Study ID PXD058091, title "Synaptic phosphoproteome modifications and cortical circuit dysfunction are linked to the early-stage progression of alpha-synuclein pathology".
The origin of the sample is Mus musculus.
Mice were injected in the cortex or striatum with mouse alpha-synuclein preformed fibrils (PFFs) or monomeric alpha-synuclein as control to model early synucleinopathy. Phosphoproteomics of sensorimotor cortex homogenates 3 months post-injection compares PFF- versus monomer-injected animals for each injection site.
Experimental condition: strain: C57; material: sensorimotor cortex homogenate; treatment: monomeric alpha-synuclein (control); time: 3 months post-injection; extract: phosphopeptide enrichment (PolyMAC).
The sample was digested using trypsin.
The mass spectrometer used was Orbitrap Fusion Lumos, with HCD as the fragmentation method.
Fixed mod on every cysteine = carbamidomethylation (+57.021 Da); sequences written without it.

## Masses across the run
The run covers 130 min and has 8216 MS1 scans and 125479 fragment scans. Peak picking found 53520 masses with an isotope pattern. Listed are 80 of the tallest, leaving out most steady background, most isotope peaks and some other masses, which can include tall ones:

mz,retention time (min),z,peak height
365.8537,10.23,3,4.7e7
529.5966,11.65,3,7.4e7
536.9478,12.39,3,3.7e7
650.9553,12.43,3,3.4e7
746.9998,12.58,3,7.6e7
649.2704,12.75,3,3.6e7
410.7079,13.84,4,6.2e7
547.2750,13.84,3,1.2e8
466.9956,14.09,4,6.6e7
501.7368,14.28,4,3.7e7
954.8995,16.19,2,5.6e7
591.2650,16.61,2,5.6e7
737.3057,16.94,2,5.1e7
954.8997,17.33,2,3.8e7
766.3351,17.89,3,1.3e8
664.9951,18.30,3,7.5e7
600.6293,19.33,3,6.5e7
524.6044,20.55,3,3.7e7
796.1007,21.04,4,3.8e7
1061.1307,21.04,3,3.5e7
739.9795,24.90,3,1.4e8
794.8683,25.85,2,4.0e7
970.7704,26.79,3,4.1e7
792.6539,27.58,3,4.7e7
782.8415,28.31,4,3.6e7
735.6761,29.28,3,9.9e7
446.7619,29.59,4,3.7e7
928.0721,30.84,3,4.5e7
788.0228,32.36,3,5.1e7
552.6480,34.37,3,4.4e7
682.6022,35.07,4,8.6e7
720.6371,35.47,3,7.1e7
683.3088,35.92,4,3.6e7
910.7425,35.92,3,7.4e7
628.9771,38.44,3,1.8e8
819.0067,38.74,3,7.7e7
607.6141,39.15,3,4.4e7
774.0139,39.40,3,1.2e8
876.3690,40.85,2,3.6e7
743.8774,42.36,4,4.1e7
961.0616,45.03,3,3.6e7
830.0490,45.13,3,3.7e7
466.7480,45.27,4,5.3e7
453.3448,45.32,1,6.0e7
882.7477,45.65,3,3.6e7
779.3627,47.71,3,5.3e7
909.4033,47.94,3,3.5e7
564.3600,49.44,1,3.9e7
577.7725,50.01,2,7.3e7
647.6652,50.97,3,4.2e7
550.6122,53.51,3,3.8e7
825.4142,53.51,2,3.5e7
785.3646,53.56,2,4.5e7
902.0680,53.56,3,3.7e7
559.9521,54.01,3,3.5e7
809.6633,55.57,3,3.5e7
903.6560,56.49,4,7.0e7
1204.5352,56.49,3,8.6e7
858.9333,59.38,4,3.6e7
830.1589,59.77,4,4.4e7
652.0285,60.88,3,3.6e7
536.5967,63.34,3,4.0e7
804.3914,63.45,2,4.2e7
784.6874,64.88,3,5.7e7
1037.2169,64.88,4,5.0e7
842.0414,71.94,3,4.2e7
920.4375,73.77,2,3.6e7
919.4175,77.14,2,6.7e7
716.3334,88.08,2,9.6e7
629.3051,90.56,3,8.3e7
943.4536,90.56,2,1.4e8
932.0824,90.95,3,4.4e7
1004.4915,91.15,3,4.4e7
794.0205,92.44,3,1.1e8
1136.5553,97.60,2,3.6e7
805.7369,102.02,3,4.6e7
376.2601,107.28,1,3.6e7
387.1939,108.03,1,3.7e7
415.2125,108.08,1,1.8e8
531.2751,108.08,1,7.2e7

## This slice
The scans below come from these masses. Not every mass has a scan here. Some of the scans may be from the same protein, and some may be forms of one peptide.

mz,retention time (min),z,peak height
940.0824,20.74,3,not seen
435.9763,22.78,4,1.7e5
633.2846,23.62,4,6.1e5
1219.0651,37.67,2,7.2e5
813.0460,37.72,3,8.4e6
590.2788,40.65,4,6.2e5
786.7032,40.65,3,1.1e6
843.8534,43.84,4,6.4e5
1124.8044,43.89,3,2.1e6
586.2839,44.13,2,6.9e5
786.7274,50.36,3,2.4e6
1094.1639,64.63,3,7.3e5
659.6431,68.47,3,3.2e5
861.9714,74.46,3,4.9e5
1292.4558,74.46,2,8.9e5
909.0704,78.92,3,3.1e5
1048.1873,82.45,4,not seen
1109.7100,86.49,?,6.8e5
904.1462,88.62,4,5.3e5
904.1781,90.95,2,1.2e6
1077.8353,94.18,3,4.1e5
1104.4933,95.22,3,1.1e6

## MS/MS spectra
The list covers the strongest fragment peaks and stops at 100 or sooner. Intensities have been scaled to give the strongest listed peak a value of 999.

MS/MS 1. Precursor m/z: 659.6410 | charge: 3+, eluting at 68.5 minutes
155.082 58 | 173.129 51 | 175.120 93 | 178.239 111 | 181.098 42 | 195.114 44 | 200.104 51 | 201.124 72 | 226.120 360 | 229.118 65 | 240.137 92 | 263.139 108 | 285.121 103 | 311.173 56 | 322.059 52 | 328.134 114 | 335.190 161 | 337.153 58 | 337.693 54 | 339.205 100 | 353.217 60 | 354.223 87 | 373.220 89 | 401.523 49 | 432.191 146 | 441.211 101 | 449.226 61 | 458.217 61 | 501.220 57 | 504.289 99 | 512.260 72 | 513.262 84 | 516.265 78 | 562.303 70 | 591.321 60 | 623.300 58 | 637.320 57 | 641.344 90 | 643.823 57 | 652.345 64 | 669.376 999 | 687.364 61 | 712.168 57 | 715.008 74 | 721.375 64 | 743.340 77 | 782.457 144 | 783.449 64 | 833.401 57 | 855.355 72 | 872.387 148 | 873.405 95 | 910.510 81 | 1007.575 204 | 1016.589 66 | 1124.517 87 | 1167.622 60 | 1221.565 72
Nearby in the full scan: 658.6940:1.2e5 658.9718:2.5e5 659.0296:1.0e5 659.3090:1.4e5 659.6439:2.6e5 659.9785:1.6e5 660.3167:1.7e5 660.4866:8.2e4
What it could be:
1. S[Phospho]QSFPDVEPQLPQAPTR - likely, 75%
2. SQS[Phospho]FPDVEPQLPQAPTR - unlikely, 20%
Too few site-determining ions to place the modification firmly.
Source protein: Tensin-1 (Tns1, E9Q0S6)
Ion assignments for the leading candidate: {"y(1)": 175.120, "int(QA)": 200.104, "int(VE-CO)": 201.124, "int(PQ)": 226.120, "int(VE)": 229.118, "b(3)-H3PO4": 285.121, "y(6)^2": 335.190, "int(PQL)": 339.205, "y(3)": 373.220, "b(4)-H3PO4": 432.191, "y(9)^2": 504.289, "y(6)-NH3": 652.345, "y(6)": 669.376, "b(7)-H3PO4": 743.340, "y(7)": 782.457, "b(8)-H3PO4": 872.387, "y(8)": 910.510, "y(9)": 1007.575}

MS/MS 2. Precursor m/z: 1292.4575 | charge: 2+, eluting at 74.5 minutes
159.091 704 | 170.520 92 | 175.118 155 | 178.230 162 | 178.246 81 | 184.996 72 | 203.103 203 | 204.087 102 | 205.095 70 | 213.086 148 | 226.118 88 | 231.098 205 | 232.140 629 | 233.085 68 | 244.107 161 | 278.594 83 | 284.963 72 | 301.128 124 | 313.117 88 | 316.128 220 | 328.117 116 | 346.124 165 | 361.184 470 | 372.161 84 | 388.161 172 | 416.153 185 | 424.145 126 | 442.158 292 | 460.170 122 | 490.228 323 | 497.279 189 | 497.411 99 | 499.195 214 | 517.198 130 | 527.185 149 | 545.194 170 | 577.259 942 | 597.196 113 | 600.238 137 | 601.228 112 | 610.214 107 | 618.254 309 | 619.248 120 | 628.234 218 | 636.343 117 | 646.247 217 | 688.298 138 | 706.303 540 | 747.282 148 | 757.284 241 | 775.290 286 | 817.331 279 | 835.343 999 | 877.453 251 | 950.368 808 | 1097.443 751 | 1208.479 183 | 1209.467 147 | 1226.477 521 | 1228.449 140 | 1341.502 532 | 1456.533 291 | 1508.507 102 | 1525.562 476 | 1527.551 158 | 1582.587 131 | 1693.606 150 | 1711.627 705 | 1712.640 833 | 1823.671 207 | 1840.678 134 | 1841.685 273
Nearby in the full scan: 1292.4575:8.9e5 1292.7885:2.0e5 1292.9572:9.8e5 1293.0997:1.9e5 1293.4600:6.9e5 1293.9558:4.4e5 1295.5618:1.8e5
What it could be:
1. TEDGGWEWS[Phospho]DDEFDEESEEGR - confident, 99%
Source protein: Serine/threonine-protein kinase OSR1 (Oxsr1, Q6P9R2)
Ion assignments: {"immonium W": 159.091, "y(1)": 175.118, "a(2)": 203.103, "b(2)-H2O": 213.086, "b(2)": 231.098, "y(2)": 232.140, "int(GW)": 244.107, "int(GGW)": 301.128, "int(WE)": 316.128, "b(3)-H2O": 328.117, "b(3)": 346.124, "y(3)": 361.184, "int(DGGW)": 416.153, "b(5)-H2O": 442.158, "b(5)": 460.170, "y(4)": 490.228, "y(5)": 577.259, "a(6)": 618.254, "b(6)-H2O": 628.234, "b(6)": 646.247, "y(6)-H2O": 688.298, "y(6)": 706.303, "b(7)-H2O": 757.284, "b(7)": 775.290, "y(7)-H2O": 817.331, "y(7)": 835.343, "y(8)": 950.368, "y(9)": 1097.443, "y(10)-H2O": 1208.479, "y(10)-NH3": 1209.467, "y(10)": 1226.477, "y(11)": 1341.502, "y(12)": 1456.533, "y(13)-H3PO4": 1525.562, "y(14)-H3PO4": 1711.627, "y(14)-H3PO4 iso1": 1712.640, "y(15)-H3PO4": 1840.678, "y(15)-H3PO4 iso1": 1841.685}

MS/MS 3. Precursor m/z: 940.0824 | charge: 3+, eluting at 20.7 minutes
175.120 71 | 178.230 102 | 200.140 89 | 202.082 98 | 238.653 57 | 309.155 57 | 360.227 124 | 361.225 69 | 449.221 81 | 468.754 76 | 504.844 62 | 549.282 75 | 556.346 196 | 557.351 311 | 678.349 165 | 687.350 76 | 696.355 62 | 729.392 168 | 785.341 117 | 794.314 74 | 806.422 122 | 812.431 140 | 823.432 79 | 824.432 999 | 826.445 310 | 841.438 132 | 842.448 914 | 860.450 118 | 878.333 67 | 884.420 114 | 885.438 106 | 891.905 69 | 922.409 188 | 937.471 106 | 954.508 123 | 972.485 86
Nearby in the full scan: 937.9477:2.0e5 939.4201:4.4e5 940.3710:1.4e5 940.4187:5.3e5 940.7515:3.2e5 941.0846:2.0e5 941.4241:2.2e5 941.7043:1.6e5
What it could be:
1. SNS[Phospho]PENRVPTQQSEDDQPPEEAKR - unlikely, 25%
2. SNSPENRVPTQQS[Phospho]EDDQPPEEAKR - unlikely, 25%
3. SNSPENRVPT[Phospho]QQSEDDQPPEEAKR - unlikely, 10%
Too few site-determining ions to place the modification firmly.
Source protein: 480-kDa ankyrinG (Ank3, W6PPR4), if the peptide is right
Ion assignments for the leading candidate: {"y(1)": 175.120, "b(2)": 202.082, "y(8)-H2O^2": 468.754, "y(6)": 729.392, "y(7)": 826.445, "y(8)-NH3": 937.471, "y(8)": 954.508}

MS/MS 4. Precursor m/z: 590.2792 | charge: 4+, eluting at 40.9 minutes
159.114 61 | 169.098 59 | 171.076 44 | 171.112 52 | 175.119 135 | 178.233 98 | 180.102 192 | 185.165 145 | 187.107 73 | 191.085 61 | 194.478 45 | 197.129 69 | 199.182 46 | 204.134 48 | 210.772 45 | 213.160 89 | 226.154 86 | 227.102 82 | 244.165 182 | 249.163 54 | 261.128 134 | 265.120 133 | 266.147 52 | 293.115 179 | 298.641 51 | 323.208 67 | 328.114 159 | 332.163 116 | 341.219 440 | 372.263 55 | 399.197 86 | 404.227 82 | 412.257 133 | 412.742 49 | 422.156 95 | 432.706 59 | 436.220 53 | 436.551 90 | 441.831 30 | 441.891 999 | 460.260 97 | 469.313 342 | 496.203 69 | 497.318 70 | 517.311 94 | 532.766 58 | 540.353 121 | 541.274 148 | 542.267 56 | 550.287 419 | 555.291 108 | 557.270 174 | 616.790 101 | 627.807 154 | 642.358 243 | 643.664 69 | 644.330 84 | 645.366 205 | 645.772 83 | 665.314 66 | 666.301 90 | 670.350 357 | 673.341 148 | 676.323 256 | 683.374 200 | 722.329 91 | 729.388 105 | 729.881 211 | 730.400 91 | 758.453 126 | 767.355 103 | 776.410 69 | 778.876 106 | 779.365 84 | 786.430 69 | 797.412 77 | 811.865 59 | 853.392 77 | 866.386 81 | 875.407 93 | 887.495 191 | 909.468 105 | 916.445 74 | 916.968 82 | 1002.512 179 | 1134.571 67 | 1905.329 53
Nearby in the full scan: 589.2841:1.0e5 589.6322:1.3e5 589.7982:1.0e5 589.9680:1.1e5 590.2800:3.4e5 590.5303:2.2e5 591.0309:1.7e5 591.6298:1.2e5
What it could be:
1. KIM[Oxidation]APPERDMS[Phospho]PPEGDVAPPK - probable, 85%
Source protein: Capping protein inhibiting regulator of actin like (Cracdl, E9Q3M9)
Ion assignments: {"y(3)^2": 171.112, "y(2)-H2O": 226.154, "y(2)": 244.165, "y(3)-H2O": 323.208, "y(3)": 341.219, "y(4)": 412.257, "b(4)": 460.260, "b(11)-H3PO4^2": 627.807, "b(12)-H3PO4^2": 676.323, "y(7)": 683.374, "b(16)-H3PO4^2": 875.407, "y(9)": 909.468}

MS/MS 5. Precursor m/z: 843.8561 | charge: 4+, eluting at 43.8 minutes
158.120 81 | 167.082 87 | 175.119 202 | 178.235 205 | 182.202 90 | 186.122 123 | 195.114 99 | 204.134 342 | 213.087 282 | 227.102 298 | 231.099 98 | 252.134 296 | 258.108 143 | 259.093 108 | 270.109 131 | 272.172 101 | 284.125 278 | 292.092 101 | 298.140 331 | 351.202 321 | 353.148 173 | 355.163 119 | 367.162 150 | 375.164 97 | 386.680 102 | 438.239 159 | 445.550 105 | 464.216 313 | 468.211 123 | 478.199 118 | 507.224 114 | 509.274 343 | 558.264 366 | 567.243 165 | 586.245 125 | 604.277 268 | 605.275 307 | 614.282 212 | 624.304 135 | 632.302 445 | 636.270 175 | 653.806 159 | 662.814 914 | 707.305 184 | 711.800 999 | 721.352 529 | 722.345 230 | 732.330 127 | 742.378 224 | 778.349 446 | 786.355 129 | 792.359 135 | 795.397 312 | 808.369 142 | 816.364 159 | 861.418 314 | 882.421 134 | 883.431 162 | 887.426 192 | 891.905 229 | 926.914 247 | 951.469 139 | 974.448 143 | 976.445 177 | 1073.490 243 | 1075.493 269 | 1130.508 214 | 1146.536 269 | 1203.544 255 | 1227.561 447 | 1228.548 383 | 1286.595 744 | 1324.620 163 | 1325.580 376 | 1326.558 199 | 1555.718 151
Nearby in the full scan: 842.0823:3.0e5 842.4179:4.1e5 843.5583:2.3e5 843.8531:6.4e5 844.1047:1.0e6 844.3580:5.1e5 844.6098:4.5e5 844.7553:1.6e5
What it could be:
1. SSTEARPGTSTAGT[Phospho]PDGPEAPPGPDAS[Phospho]PDASFGK - confident, 98%
Source protein: Membrane-associated phosphatidylinositol transfer protein 1 (Pitpnm1, O35954)
Ion assignments: {"y(2)-H2O": 186.122, "int(PP)": 195.114, "y(2)": 204.134, "int(PD)": 213.087, "int(PE)": 227.102, "int(TE)": 231.099, "int(PPG)": 252.134, "b(3)-H2O": 258.108, "int(PDG)": 270.109, "int(GPE)": 284.125, "int(PEA)": 298.140, "y(3)": 351.202, "int(GPEA)": 355.163, "int(PDGP)": 367.162, "y(4)": 438.239, "int(PPGPD)": 464.216, "y(5)": 509.274, "int(PDGPEA)": 567.243, "y(11)^2": 586.245, "b(6)-H2O": 614.282, "y(6)": 624.304, "b(6)": 632.302, "y(14)-H3PO4^2": 662.814, "y(14)^2": 711.800, "y(7)": 721.352, "b(17)-H3PO4^2": 778.349, "y(9)-H3PO4": 861.418, "b(9)": 887.426, "b(20)-H3PO4^2": 926.914, "b(10)": 974.448, "y(10)-H3PO4": 976.445, "y(11)-H3PO4": 1073.490, "b(11)": 1075.493, "y(12)-H3PO4": 1130.508, "b(12)": 1146.536, "b(13)": 1203.544, "y(13)-H3PO4": 1227.561, "b(14)-H3PO4": 1286.595, "y(14)-H3PO4": 1324.620, "b(17)-H3PO4": 1555.718}

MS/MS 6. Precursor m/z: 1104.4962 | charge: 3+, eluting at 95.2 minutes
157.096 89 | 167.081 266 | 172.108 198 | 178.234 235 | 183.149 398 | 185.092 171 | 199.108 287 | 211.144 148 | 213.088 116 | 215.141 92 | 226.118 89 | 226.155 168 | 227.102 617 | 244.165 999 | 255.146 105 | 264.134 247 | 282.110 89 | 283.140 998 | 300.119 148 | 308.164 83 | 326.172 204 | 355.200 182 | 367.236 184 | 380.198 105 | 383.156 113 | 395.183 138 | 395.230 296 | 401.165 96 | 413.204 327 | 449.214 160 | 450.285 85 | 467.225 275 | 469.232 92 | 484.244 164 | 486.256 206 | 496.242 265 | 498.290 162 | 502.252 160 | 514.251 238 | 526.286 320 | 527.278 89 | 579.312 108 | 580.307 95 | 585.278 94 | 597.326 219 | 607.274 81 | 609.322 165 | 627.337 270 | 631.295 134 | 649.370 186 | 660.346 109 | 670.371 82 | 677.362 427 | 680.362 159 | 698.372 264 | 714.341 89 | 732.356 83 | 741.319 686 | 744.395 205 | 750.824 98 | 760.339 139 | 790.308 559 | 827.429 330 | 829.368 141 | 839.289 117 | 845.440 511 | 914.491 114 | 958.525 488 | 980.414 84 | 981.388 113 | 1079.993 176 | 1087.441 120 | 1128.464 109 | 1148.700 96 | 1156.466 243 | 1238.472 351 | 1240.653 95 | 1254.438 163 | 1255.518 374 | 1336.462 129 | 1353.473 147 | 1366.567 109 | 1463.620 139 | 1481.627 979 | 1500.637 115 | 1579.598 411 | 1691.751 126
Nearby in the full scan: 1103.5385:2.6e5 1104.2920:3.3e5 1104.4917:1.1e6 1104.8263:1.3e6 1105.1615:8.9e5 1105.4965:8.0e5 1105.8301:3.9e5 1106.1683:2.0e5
What it could be:
1. TPDSLIAFIPGQPSPIPEVS[Phospho]EES[Phospho]EEEEPK - confident, 99%
Source protein: 480-kDa ankyrinG (Ank3, W6PPR4)
Ion assignments: {"b(2)": 199.108, "y(2)-H2O": 226.155, "y(2)": 244.165, "int(PDS-H2O)": 282.110, "int(PGQ)": 283.140, "int(PDS)": 300.119, "int(PEV)": 326.172, "y(3)-H2O": 355.200, "b(4)-H2O": 383.156, "int(PSPI)": 395.230, "b(4)": 401.165, "int(PDSL)": 413.204, "int(PGQPS)": 467.225, "y(4)-H2O": 484.244, "a(5)": 486.256, "b(5)-H2O": 496.242, "y(4)": 502.252, "b(5)": 514.251, "int(PDSLI)": 526.286, "int(PDSLIA)": 597.326, "b(6)-H2O": 609.322, "b(6)": 627.337, "y(5)": 631.295, "b(7)-H2O": 680.362, "b(7)": 698.372, "y(6)": 760.339, "y(13)-H3PO4^2": 790.308, "b(8)-H2O": 827.429, "y(13)^2": 839.289, "b(8)": 845.440, "b(9)": 958.525, "y(9)-H3PO4": 1087.441, "b(12)": 1240.653, "y(10)-H3PO4": 1254.438, "y(13)-H3PO4": 1579.598}

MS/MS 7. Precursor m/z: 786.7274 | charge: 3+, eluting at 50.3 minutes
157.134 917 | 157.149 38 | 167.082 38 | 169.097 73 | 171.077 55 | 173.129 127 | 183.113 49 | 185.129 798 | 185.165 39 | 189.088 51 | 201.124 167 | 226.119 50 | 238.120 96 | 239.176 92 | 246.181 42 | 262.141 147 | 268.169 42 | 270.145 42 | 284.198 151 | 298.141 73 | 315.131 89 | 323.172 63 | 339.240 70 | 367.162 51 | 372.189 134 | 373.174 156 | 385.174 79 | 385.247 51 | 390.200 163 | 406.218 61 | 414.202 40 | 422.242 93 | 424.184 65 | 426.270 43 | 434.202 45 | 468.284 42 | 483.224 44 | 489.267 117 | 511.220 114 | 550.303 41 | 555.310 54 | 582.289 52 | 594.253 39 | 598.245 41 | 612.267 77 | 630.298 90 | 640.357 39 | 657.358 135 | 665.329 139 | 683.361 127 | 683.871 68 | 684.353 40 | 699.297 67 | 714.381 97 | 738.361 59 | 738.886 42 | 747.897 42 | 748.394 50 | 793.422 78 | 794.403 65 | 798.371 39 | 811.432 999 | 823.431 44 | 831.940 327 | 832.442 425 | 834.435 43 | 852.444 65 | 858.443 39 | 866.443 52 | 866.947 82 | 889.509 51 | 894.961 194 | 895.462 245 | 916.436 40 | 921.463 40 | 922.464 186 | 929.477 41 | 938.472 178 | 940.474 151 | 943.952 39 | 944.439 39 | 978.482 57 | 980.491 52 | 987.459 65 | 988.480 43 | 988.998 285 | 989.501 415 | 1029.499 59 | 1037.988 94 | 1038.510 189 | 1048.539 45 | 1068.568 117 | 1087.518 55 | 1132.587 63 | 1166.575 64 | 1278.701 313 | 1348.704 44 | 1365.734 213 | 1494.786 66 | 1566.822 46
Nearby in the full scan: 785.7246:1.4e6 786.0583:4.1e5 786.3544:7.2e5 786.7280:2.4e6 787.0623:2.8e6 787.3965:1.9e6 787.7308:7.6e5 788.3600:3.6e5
What it could be:
1. ALVTSGS[Phospho]PAESPLKEPGPAVQDK - confident, 99%
Source protein: Capping protein inhibiting regulator of actin like (Cracdl, E9Q3M9)
Ion assignments: {"a(2)": 157.134, "int(PA)": 169.097, "int(TS-H2O)": 171.077, "int(VT-CO)": 173.129, "int(VT-H2O)": 183.113, "b(2)": 185.129, "int(TS)": 189.088, "int(VT)": 201.124, "int(GPA)": 226.119, "y(2)": 262.141, "b(3)": 284.198, "int(PAE)": 298.141, "int(PGPA)": 323.172, "int(PLK)": 339.240, "y(3)-H2O": 372.189, "y(3)-NH3": 373.174, "int(PAES)": 385.174, "b(4)": 385.247, "y(3)": 390.200, "y(8)^2": 406.218, "int(AVQD)": 414.202, "int(PGPAV)": 422.242, "int(SPLK)": 426.270, "int(PLKE)": 468.284, "y(4)": 489.267, "int(PGPAVQ)": 550.303, "y(6)": 657.358, "y(7)": 714.381, "y(14)-H2O^2": 738.886, "y(14)^2": 747.897, "y(14)^2 iso1": 748.394, "y(8)-H2O": 793.422, "y(8)-NH3": 794.403, "y(8)": 811.432, "y(16)-NH3^2": 823.431, "y(16)^2": 831.940, "y(16)^2 iso1": 832.442, "y(17)-H3PO4^2": 866.443, "y(17)-H3PO4^2 iso1": 866.947, "y(18)-H3PO4^2": 894.961, "b(10)-H3PO4": 895.462, "y(9)-H2O": 922.464, "y(19)-H3PO4^2": 938.472, "y(9)": 940.474, "y(18)^2": 943.952, "y(19)^2": 987.459, "y(20)-H3PO4^2": 988.998, "y(20)-H3PO4^2 iso1": 989.501, "y(20)^2": 1037.988, "y(10)": 1068.568, "y(21)^2": 1087.518, "y(12)": 1278.701, "y(13)-NH3": 1348.704, "y(13)": 1365.734, "y(14)": 1494.786}

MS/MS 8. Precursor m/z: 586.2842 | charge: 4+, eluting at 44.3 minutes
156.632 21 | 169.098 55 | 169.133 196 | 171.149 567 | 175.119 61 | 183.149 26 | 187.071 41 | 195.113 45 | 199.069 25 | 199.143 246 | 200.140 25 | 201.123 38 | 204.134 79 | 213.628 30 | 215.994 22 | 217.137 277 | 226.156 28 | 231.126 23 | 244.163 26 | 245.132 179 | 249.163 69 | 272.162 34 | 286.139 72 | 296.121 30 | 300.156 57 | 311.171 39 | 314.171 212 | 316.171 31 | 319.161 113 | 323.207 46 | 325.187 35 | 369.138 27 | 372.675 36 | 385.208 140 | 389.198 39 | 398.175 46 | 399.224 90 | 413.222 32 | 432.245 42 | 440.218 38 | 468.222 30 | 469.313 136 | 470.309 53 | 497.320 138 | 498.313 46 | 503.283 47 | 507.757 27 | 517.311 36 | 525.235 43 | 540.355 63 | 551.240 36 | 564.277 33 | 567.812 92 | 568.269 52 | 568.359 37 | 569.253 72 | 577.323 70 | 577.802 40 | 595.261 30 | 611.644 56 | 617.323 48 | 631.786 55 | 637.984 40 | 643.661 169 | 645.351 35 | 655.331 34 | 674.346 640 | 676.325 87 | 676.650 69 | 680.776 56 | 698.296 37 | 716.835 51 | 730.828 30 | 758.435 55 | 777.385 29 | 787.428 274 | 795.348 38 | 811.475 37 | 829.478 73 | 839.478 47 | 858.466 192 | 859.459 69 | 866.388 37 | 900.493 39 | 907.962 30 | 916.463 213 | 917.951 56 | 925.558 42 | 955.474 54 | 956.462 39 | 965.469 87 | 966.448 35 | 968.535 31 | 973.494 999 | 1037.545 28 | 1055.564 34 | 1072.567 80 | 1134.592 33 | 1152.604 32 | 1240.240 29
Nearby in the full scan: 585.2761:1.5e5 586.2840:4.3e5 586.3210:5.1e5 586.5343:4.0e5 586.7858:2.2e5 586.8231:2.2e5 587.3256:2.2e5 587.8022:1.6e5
What it could be:
1. IMAPPERDLS[Phospho]PSEGDVAPPKR - probable, 85%
Source protein: Capping protein inhibiting regulator of actin like (Cracdl, E9Q3M9)
Ion assignments: {"y(1)": 175.119, "a(2)": 217.137, "b(2)": 245.132, "y(4)^2": 249.163, "b(3)": 316.171, "b(4)": 413.222, "y(4)": 497.320, "y(5)": 568.359, "y(18)^3": 676.325, "y(13)^2": 716.835, "y(8)": 839.478, "y(17)-H3PO4^2": 916.463, "y(17)-H2O^2": 956.462, "y(17)^2": 965.469, "y(9)": 968.535, "y(10)-H2O": 1037.545, "y(10)": 1055.564, "y(11)-H2O": 1134.592, "y(11)": 1152.604}
Another precursor seems to contribute: VVDALGNAIDGK (2+, m/z 586.32): b(2) 199.143, y(2) 204.134, b(3) 314.171, y(3) 319.161, b(4) 385.208, y(4) 432.245, y(5) 503.283, y(6) 617.323, y(7) 674.346, y(8) 787.428, y(9) 858.466, y(10) 973.494, y(11) 1072.567

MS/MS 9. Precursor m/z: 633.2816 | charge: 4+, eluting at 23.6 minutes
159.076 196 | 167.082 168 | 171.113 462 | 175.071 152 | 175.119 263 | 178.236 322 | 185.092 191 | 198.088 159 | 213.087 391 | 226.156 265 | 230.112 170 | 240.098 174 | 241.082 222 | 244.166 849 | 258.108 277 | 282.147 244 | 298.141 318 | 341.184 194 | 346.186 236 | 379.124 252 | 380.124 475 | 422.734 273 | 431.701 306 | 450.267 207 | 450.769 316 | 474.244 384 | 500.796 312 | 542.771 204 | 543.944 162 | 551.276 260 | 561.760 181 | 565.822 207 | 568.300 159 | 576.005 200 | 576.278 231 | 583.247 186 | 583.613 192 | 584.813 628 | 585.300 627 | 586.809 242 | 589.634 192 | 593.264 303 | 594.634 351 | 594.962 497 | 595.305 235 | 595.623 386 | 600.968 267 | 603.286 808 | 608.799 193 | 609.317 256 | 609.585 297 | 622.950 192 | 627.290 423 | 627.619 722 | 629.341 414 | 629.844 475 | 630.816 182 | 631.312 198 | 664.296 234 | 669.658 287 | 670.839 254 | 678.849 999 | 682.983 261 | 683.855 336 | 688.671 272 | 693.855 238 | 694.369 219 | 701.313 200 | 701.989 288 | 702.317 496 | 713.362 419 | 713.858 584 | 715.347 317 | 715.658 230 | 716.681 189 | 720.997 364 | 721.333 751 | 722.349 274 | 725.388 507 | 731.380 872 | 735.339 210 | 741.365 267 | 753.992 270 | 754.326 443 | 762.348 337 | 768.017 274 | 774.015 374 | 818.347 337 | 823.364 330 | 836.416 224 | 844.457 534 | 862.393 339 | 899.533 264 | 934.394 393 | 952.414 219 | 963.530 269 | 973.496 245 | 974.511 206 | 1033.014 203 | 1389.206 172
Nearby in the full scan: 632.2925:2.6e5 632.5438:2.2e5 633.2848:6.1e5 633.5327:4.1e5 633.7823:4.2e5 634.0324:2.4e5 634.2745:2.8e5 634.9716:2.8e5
What it could be:
1. LGTGGGGS[Phospho]PDKS[Phospho]PSAQELKEQGNR - probable, 90%
2. LGT[Phospho]GGGGSPDKS[Phospho]PSAQELKEQGNR - unlikely, 5%
Too few site-determining ions to place the modification firmly.
Source protein: E3 ubiquitin-protein ligase CHIP (Stub1, Q9WUD1)
Ion assignments for the leading candidate: {"b(2)": 171.113, "y(1)": 175.119, "a(3)": 244.166, "int(PDK)": 341.184, "y(3)": 346.186, "y(7)^2": 422.734, "y(4)": 474.244, "y(9)-NH3^2": 542.771, "y(10)^2": 586.809, "y(5)": 603.286, "y(12)^2": 678.849, "y(6)-H2O": 713.362, "y(6)": 731.380, "y(13)^2": 762.348, "y(7)": 844.457, "y(8)": 973.496}

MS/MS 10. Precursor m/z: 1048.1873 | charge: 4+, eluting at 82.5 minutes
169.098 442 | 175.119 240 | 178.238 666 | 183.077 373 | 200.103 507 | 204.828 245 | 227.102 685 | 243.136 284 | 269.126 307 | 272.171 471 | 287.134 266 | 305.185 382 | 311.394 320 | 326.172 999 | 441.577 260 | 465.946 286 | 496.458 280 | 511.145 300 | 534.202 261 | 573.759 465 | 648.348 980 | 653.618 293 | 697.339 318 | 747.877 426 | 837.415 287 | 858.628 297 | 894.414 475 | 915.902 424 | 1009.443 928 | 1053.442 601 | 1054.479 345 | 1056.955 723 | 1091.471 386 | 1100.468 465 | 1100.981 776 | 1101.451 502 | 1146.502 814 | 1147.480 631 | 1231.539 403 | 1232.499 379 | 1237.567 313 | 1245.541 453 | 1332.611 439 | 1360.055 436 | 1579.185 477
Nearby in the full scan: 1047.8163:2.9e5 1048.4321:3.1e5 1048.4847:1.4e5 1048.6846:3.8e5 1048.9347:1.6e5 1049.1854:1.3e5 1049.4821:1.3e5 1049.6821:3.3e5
What it could be:
1. AQSAS[Phospho]VES[Phospho]IPEVLEECTSPADHSDSASVHDMDYVNPR - possible, 60%
2. AQSASVES[Phospho]IPEVLEECTS[Phospho]PADHSDSASVHDMDYVNPR - unlikely, 10%
3. AQS[Phospho]AS[Phospho]VESIPEVLEECTSPADHSDSASVHDMDYVNPR - unlikely, 5%
4. AQS[Phospho]ASVES[Phospho]IPEVLEECTSPADHSDSASVHDMDYVNPR - unlikely, 5%
Too few site-determining ions to place the modification firmly.
Source protein: Golgi-specific brefeldin A-resistance guanine nucleotide exchange factor 1 (Gbf1, Q6DFZ1), if the peptide is right
Ion assignments for the leading candidate: {"int(PA)": 169.098, "y(1)": 175.119, "b(2)-NH3": 183.077, "b(2)": 200.103, "int(PE)": 227.102, "int(LE)": 243.136, "b(3)-H2O": 269.126, "y(2)": 272.171, "b(3)": 287.134, "int(PEV)": 326.172, "y(9)^2": 573.759, "y(5)": 648.348, "int(PEVLEE)": 697.339, "y(7)": 894.414, "y(8)": 1009.443, "y(19)^2": 1056.955, "y(20)-H2O^2": 1091.471, "y(20)^2": 1100.468, "y(9)": 1146.502, "y(11)": 1332.611, "y(24)^2": 1360.055, "y(28)^2": 1579.185}

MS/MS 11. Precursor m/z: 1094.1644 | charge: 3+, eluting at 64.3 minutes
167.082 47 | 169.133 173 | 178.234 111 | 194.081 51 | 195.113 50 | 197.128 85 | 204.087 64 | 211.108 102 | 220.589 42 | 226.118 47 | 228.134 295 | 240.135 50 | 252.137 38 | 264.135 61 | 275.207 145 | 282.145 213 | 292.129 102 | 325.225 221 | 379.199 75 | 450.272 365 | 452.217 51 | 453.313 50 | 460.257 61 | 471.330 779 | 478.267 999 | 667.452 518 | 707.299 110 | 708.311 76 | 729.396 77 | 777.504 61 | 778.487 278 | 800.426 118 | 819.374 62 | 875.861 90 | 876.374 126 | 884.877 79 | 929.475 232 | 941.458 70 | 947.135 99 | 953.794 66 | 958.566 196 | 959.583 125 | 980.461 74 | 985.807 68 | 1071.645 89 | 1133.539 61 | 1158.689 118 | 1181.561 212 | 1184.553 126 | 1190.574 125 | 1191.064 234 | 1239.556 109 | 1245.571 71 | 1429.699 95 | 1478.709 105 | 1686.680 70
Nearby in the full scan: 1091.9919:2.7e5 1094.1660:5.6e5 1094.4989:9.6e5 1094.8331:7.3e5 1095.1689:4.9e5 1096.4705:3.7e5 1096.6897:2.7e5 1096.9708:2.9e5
What it could be:
1. VQPPSPVPPGAEASDS[Phospho]S[Phospho]DDESLYQPVPVKK - unlikely, 25%
2. VQPPSPVPPGAEAS[Phospho]DSS[Phospho]DDESLYQPVPVKK - unlikely, 20%
3. VQPPSPVPPGAEAS[Phospho]DS[Phospho]SDDESLYQPVPVKK - unlikely, 15%
4. VQPPS[Phospho]PVPPGAEASDSS[Phospho]DDESLYQPVPVKK - unlikely, 10%
Too few site-determining ions to place the modification firmly.
Source protein: 480-kDa ankyrinG (Ank3, W6PPR4), if the peptide is right
Ion assignments for the leading candidate: {"b(2)-NH3": 211.108, "int(PGA)": 226.118, "b(2)": 228.134, "int(PPS-H2O)": 264.135, "y(2)": 275.207, "int(PPS)": 282.145, "int(PVK)": 325.225, "int(PPSP)": 379.199, "int(PPGAE)": 452.217, "y(4)": 471.330, "int(PPSPV)": 478.267, "y(6)": 667.452, "y(7)-NH3": 778.487, "y(8)": 958.566, "y(9)": 1071.645, "y(10)": 1158.689, "y(23)-H3PO4^2": 1239.556, "b(15)": 1429.699}

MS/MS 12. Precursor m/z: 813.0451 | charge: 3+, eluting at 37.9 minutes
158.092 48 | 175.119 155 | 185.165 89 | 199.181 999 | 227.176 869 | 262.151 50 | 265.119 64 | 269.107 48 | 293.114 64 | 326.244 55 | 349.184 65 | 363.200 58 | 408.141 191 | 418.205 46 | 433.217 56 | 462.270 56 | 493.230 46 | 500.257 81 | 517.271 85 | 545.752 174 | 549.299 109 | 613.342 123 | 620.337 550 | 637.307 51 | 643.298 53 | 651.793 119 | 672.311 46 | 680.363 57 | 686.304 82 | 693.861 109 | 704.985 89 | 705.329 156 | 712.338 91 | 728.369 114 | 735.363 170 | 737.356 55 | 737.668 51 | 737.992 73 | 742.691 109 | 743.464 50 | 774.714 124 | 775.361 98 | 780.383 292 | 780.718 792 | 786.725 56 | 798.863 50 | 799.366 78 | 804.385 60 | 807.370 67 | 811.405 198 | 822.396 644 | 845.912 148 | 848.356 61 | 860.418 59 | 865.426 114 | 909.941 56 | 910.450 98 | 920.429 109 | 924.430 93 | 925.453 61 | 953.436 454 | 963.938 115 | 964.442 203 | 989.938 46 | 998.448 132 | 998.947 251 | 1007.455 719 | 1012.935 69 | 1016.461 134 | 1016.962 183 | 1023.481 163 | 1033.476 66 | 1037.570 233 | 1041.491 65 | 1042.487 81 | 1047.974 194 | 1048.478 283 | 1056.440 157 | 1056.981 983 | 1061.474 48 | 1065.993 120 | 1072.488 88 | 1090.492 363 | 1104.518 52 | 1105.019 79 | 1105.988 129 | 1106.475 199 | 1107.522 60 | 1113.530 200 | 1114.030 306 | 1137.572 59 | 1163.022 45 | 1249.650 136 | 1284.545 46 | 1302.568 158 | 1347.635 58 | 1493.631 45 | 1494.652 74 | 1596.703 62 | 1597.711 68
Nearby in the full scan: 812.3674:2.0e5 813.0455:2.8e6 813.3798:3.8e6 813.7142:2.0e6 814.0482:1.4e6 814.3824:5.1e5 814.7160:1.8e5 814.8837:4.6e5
What it could be:
1. ILVSSSRPQS[Phospho]PDHMSDASISSR - confident, 99%
Source protein: Capping protein inhibiting regulator of actin like (Cracdl, E9Q3M9)
Ion assignments: {"y(1)-NH3": 158.092, "y(1)": 175.119, "a(2)": 199.181, "b(2)": 227.176, "y(2)": 262.151, "int(HM)": 269.107, "b(3)": 326.244, "y(3)": 349.184, "int(SSSR)": 418.205, "y(4)": 462.270, "y(10)^2": 545.752, "y(5)": 549.299, "y(6)": 620.337, "y(12)^2": 651.793, "y(13)-H3PO4^2": 686.304, "b(13)-H3PO4^2": 693.861, "y(7)": 735.363, "precursor-H3PO4^3": 780.383, "precursor-H3PO4^3 iso1": 780.718, "y(15)-H3PO4^2": 798.863, "b(14)-H2O^2": 799.366, "y(8)-H2O": 804.385, "precursor-NH3^3": 807.370, "y(8)": 822.396, "b(16)-H3PO4^2": 860.418, "y(17)-H3PO4^2": 920.429, "y(9)": 953.436, "y(18)-H3PO4^2": 963.938, "y(18)-H3PO4^2 iso1": 964.442, "y(19)-H3PO4^2": 1007.455, "y(18)^2": 1012.935, "b(10)-H3PO4": 1037.570, "y(19)^2": 1056.440, "y(20)-H3PO4^2": 1056.981, "y(10)-H2O": 1072.488, "y(10)": 1090.492, "y(20)^2": 1105.988, "y(21)-H3PO4^2": 1113.530, "y(21)-H3PO4^2 iso1": 1114.030, "b(12)-H3PO4": 1249.650, "y(12)": 1302.568, "b(12)": 1347.635, "y(15)-H3PO4": 1596.703, "b(14)-H2O": 1597.711}

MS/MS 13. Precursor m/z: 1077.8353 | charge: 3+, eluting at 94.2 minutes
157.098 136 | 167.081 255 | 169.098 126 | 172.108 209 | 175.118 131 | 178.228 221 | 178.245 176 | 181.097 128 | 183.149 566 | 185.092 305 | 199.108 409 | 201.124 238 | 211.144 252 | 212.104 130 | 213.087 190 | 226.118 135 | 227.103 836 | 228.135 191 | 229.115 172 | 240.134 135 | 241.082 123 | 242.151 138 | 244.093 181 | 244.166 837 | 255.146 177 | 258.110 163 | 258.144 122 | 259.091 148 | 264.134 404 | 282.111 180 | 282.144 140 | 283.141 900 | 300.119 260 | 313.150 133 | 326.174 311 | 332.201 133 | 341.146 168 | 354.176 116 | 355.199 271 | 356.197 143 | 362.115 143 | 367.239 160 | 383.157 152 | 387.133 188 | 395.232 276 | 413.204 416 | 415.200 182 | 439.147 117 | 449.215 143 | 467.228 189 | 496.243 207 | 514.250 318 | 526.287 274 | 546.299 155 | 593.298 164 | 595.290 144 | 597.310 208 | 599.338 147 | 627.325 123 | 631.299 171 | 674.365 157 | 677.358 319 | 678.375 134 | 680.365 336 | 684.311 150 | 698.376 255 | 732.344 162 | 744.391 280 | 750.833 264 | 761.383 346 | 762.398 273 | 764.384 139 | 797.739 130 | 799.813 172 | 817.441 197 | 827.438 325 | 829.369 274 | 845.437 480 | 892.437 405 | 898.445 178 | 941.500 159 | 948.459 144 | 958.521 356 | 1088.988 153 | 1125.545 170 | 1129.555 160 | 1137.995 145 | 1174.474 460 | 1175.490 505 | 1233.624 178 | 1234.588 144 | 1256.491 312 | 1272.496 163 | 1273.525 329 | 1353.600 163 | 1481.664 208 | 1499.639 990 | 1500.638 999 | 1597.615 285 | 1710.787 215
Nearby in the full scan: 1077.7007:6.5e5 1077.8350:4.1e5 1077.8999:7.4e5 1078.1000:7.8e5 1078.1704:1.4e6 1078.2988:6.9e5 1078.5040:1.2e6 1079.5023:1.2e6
Against scan 6, this peptide measures about 79.98 Da lighter. Shared peaks include scan 6's b(2), b(5), b(6), b(7), b(8), b(9), y(2) and y(5).
What it could be:
1. TPDSLIAFIPGQPSPIPEVSEES[Phospho]EEEEPK - likely, 80%
2. TPDSLIAFIPGQPSPIPEVS[Phospho]EESEEEEPK - unlikely, 5%
Too few site-determining ions to place the modification firmly.
Source protein: 480-kDa ankyrinG (Ank3, W6PPR4)
Ion assignments for the leading candidate: {"b(2)-H2O": 181.097, "b(2)": 199.108, "y(2)": 244.166, "int(PSP-H2O)": 264.134, "int(PDS-H2O)": 282.111, "int(PSP)": 282.144, "int(PGQ)": 283.141, "int(PDS)": 300.119, "int(QPS)": 313.150, "int(PEV)": 326.174, "y(3)-H2O": 355.199, "b(4)-H2O": 383.157, "int(PDSL)": 413.204, "int(PGQPS)": 467.228, "b(5)-H2O": 496.243, "b(5)": 514.250, "int(PDSLI)": 526.287, "a(6)": 599.338, "b(6)": 627.325, "y(5)": 631.299, "b(7)-H2O": 680.365, "b(7)": 698.376, "a(8)": 817.441, "b(8)-H2O": 827.438, "y(7)-H3PO4": 829.369, "b(8)": 845.437, "b(9)": 958.521, "y(10)-H3PO4": 1174.474, "y(11)-H3PO4": 1273.525, "y(13)-H3PO4": 1499.639, "y(13)-H3PO4 iso1": 1500.638, "y(13)": 1597.615}

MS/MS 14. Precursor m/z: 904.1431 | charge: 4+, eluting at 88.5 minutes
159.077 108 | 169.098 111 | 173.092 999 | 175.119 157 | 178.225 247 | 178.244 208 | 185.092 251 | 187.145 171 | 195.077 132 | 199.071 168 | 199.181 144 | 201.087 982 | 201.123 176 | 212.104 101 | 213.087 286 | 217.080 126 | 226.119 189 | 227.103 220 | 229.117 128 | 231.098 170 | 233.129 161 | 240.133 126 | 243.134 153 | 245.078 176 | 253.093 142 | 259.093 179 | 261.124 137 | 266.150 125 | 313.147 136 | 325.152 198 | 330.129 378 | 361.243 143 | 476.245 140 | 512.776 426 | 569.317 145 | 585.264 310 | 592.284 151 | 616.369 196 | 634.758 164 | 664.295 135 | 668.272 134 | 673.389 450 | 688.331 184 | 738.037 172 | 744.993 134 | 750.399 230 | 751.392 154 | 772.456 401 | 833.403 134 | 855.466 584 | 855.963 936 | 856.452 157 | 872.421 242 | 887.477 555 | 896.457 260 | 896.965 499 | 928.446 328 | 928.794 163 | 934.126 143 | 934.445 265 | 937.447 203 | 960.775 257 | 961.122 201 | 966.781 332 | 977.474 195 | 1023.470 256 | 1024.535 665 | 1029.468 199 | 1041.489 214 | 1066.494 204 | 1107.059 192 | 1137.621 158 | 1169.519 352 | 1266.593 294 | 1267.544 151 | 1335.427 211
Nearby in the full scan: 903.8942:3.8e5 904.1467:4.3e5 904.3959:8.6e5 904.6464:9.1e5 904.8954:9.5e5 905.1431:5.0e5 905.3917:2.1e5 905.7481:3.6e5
What it could be:
1. AEETGMS[Phospho]SEDDGLPRS[Phospho]PPEMSLLHDVGPGTTIK - unlikely, 30%
2. AEETGMSS[Phospho]EDDGLPRS[Phospho]PPEMSLLHDVGPGTTIK - unlikely, 25%
3. AEETGMSSEDDGLPRS[Phospho]PPEMS[Phospho]LLHDVGPGTTIK - unlikely, 10%
4. AEETGMS[Phospho]S[Phospho]EDDGLPRSPPEMSLLHDVGPGTTIK - unlikely, 5%
Too few site-determining ions to place the modification firmly.
Source protein: Capping protein inhibiting regulator of actin like (Cracdl, E9Q3M9), if the peptide is right
Ion assignments for the leading candidate: {"a(2)": 173.092, "b(2)": 201.087, "int(GPG)": 212.104, "b(3)": 330.129, "y(3)": 361.243, "y(10)^2": 512.776, "y(11)^2": 569.317, "y(6)": 616.369, "y(7)": 673.389, "y(20)^3": 738.037, "y(8)": 772.456, "y(9)": 887.477, "y(17)^2": 896.457, "y(17)^2 iso1": 896.965, "y(10)": 1024.535, "y(11)": 1137.621}

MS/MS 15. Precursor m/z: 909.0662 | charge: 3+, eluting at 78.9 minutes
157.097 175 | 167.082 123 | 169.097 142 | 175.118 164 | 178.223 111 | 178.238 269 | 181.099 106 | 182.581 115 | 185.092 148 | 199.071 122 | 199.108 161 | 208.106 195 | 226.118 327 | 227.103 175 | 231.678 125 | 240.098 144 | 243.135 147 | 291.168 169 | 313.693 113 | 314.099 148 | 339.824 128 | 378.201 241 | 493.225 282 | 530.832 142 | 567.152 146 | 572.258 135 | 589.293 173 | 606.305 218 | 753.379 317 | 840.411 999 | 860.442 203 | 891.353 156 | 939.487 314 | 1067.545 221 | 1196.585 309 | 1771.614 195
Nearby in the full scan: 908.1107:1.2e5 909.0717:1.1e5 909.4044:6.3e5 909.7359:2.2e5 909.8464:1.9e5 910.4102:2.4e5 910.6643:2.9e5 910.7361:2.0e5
What it could be:
1. QPPSPQGS[Phospho]PEDDTLEQVSFLDSSGK - possible, 50%
2. QPPS[Phospho]PQGSPEDDTLEQVSFLDSSGK - unlikely, 35%
Too few site-determining ions to place the modification firmly.
Source protein: 480-kDa ankyrinG (Ank3, W6PPR4)
Ion assignments for the leading candidate: {"int(PS-CO)": 157.097, "int(PS-H2O)": 167.082, "int(PS)": 185.092, "int(PE-CO)": 199.108, "b(2)-H2O": 208.106, "b(2)": 226.118, "int(PE)": 227.103, "int(LE)": 243.135, "y(3)": 291.168, "y(4)": 378.201, "y(5)": 493.225, "y(6)-NH3": 589.293, "y(6)": 606.305, "y(7)": 753.379, "y(8)": 840.411, "y(9)": 939.487, "y(10)": 1067.545, "y(11)": 1196.585}

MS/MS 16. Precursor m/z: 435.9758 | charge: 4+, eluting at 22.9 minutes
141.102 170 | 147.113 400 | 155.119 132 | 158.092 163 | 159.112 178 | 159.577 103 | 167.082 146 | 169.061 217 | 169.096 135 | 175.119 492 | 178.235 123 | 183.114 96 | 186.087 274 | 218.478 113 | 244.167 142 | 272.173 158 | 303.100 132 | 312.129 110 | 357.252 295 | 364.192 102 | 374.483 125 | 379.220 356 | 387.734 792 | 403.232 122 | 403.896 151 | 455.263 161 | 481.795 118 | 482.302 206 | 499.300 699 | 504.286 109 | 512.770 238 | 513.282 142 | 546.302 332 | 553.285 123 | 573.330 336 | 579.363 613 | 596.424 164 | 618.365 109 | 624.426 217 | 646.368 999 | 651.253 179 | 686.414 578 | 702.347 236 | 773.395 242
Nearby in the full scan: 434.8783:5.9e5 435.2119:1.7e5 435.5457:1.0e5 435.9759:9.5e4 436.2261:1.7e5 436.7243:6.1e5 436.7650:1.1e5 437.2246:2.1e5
What it could be:
1. TRS[Phospho]PEQPGTKPPLPR - likely, 80%
2. T[Phospho]RSPEQPGTKPPLPR - unlikely, 10%
Too few site-determining ions to place the modification firmly.
Source protein: Capping protein inhibiting regulator of actin like (Cracdl, E9Q3M9)
Ion assignments for the leading candidate: {"y(1)-NH3": 158.092, "y(1)": 175.119, "y(2)": 272.173, "y(9)^2": 481.795, "y(5)": 579.363, "b(5)": 651.253}

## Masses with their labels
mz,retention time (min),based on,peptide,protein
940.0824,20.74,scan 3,SNS[Phospho]PENRVPTQQSEDDQPPEEAKR (only a guess),"Ank3, if the peptide is right"
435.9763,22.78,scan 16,TRS[Phospho]PEQPGTKPPLPR (site uncertain),Cracdl
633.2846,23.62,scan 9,LGTGGGGS[Phospho]PDKS[Phospho]PSAQELKEQGNR (site uncertain),Stub1
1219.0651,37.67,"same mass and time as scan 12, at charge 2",ILVSSSRPQS[Phospho]PDHMSDASISSR,Cracdl
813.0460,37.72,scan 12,ILVSSSRPQS[Phospho]PDHMSDASISSR,Cracdl
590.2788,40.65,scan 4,KIM[Oxidation]APPERDMS[Phospho]PPEGDVAPPK,Cracdl
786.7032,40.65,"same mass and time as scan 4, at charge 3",KIM[Oxidation]APPERDMS[Phospho]PPEGDVAPPK,Cracdl
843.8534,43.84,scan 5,SSTEARPGTSTAGT[Phospho]PDGPEAPPGPDAS[Phospho]PDASFGK,Pitpnm1
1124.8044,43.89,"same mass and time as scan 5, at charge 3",SSTEARPGTSTAGT[Phospho]PDGPEAPPGPDAS[Phospho]PDASFGK,Pitpnm1
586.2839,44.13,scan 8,IMAPPERDLS[Phospho]PSEGDVAPPKR,Cracdl
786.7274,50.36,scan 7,ALVTSGS[Phospho]PAESPLKEPGPAVQDK,Cracdl
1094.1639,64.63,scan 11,VQPPSPVPPGAEASDS[Phospho]S[Phospho]DDESLYQPVPVKK (only a guess),"Ank3, if the peptide is right"
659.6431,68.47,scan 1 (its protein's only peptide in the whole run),S[Phospho]QSFPDVEPQLPQAPTR (site uncertain),Tns1 (rests on one peptide)
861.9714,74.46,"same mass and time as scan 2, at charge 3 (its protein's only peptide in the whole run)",TEDGGWEWS[Phospho]DDEFDEESEEGR,Oxsr1 (rests on one peptide)
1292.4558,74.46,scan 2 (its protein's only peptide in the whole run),TEDGGWEWS[Phospho]DDEFDEESEEGR,Oxsr1 (rests on one peptide)
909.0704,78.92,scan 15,QPPSPQGS[Phospho]PEDDTLEQVSFLDSSGK (site uncertain),Ank3
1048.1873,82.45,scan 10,AQSAS[Phospho]VES[Phospho]IPEVLEECTSPADHSDSASVHDMDYVNPR (uncertain),"Gbf1, if the peptide is right"
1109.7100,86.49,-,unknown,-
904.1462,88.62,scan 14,AEETGMS[Phospho]SEDDGLPRS[Phospho]PPEMSLLHDVGPGTTIK (only a guess),"Cracdl, if the peptide is right"
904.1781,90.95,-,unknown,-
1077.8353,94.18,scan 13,TPDSLIAFIPGQPSPIPEVSEES[Phospho]EEEEPK (site uncertain),Ank3
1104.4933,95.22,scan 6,TPDSLIAFIPGQPSPIPEVS[Phospho]EES[Phospho]EEEEPK,Ank3

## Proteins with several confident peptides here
- Scans 4, 7, 8, 12 and 16: 5 peptides of Capping protein inhibiting regulator of actin like (Cracdl, E9Q3M9). These scans cover residues 180-201, 518-538, 603-623, 724-746 and 959-973 of its 1175 residues. Scan 14 may belong here too.
- Scans 6, 13 and 15: 2 peptides of 480-kDa ankyrinG (Ank3, W6PPR4). These scans cover residues 3120-3144 and 3165-3193 of its 4332 residues. Scans 3 and 11 may belong here too.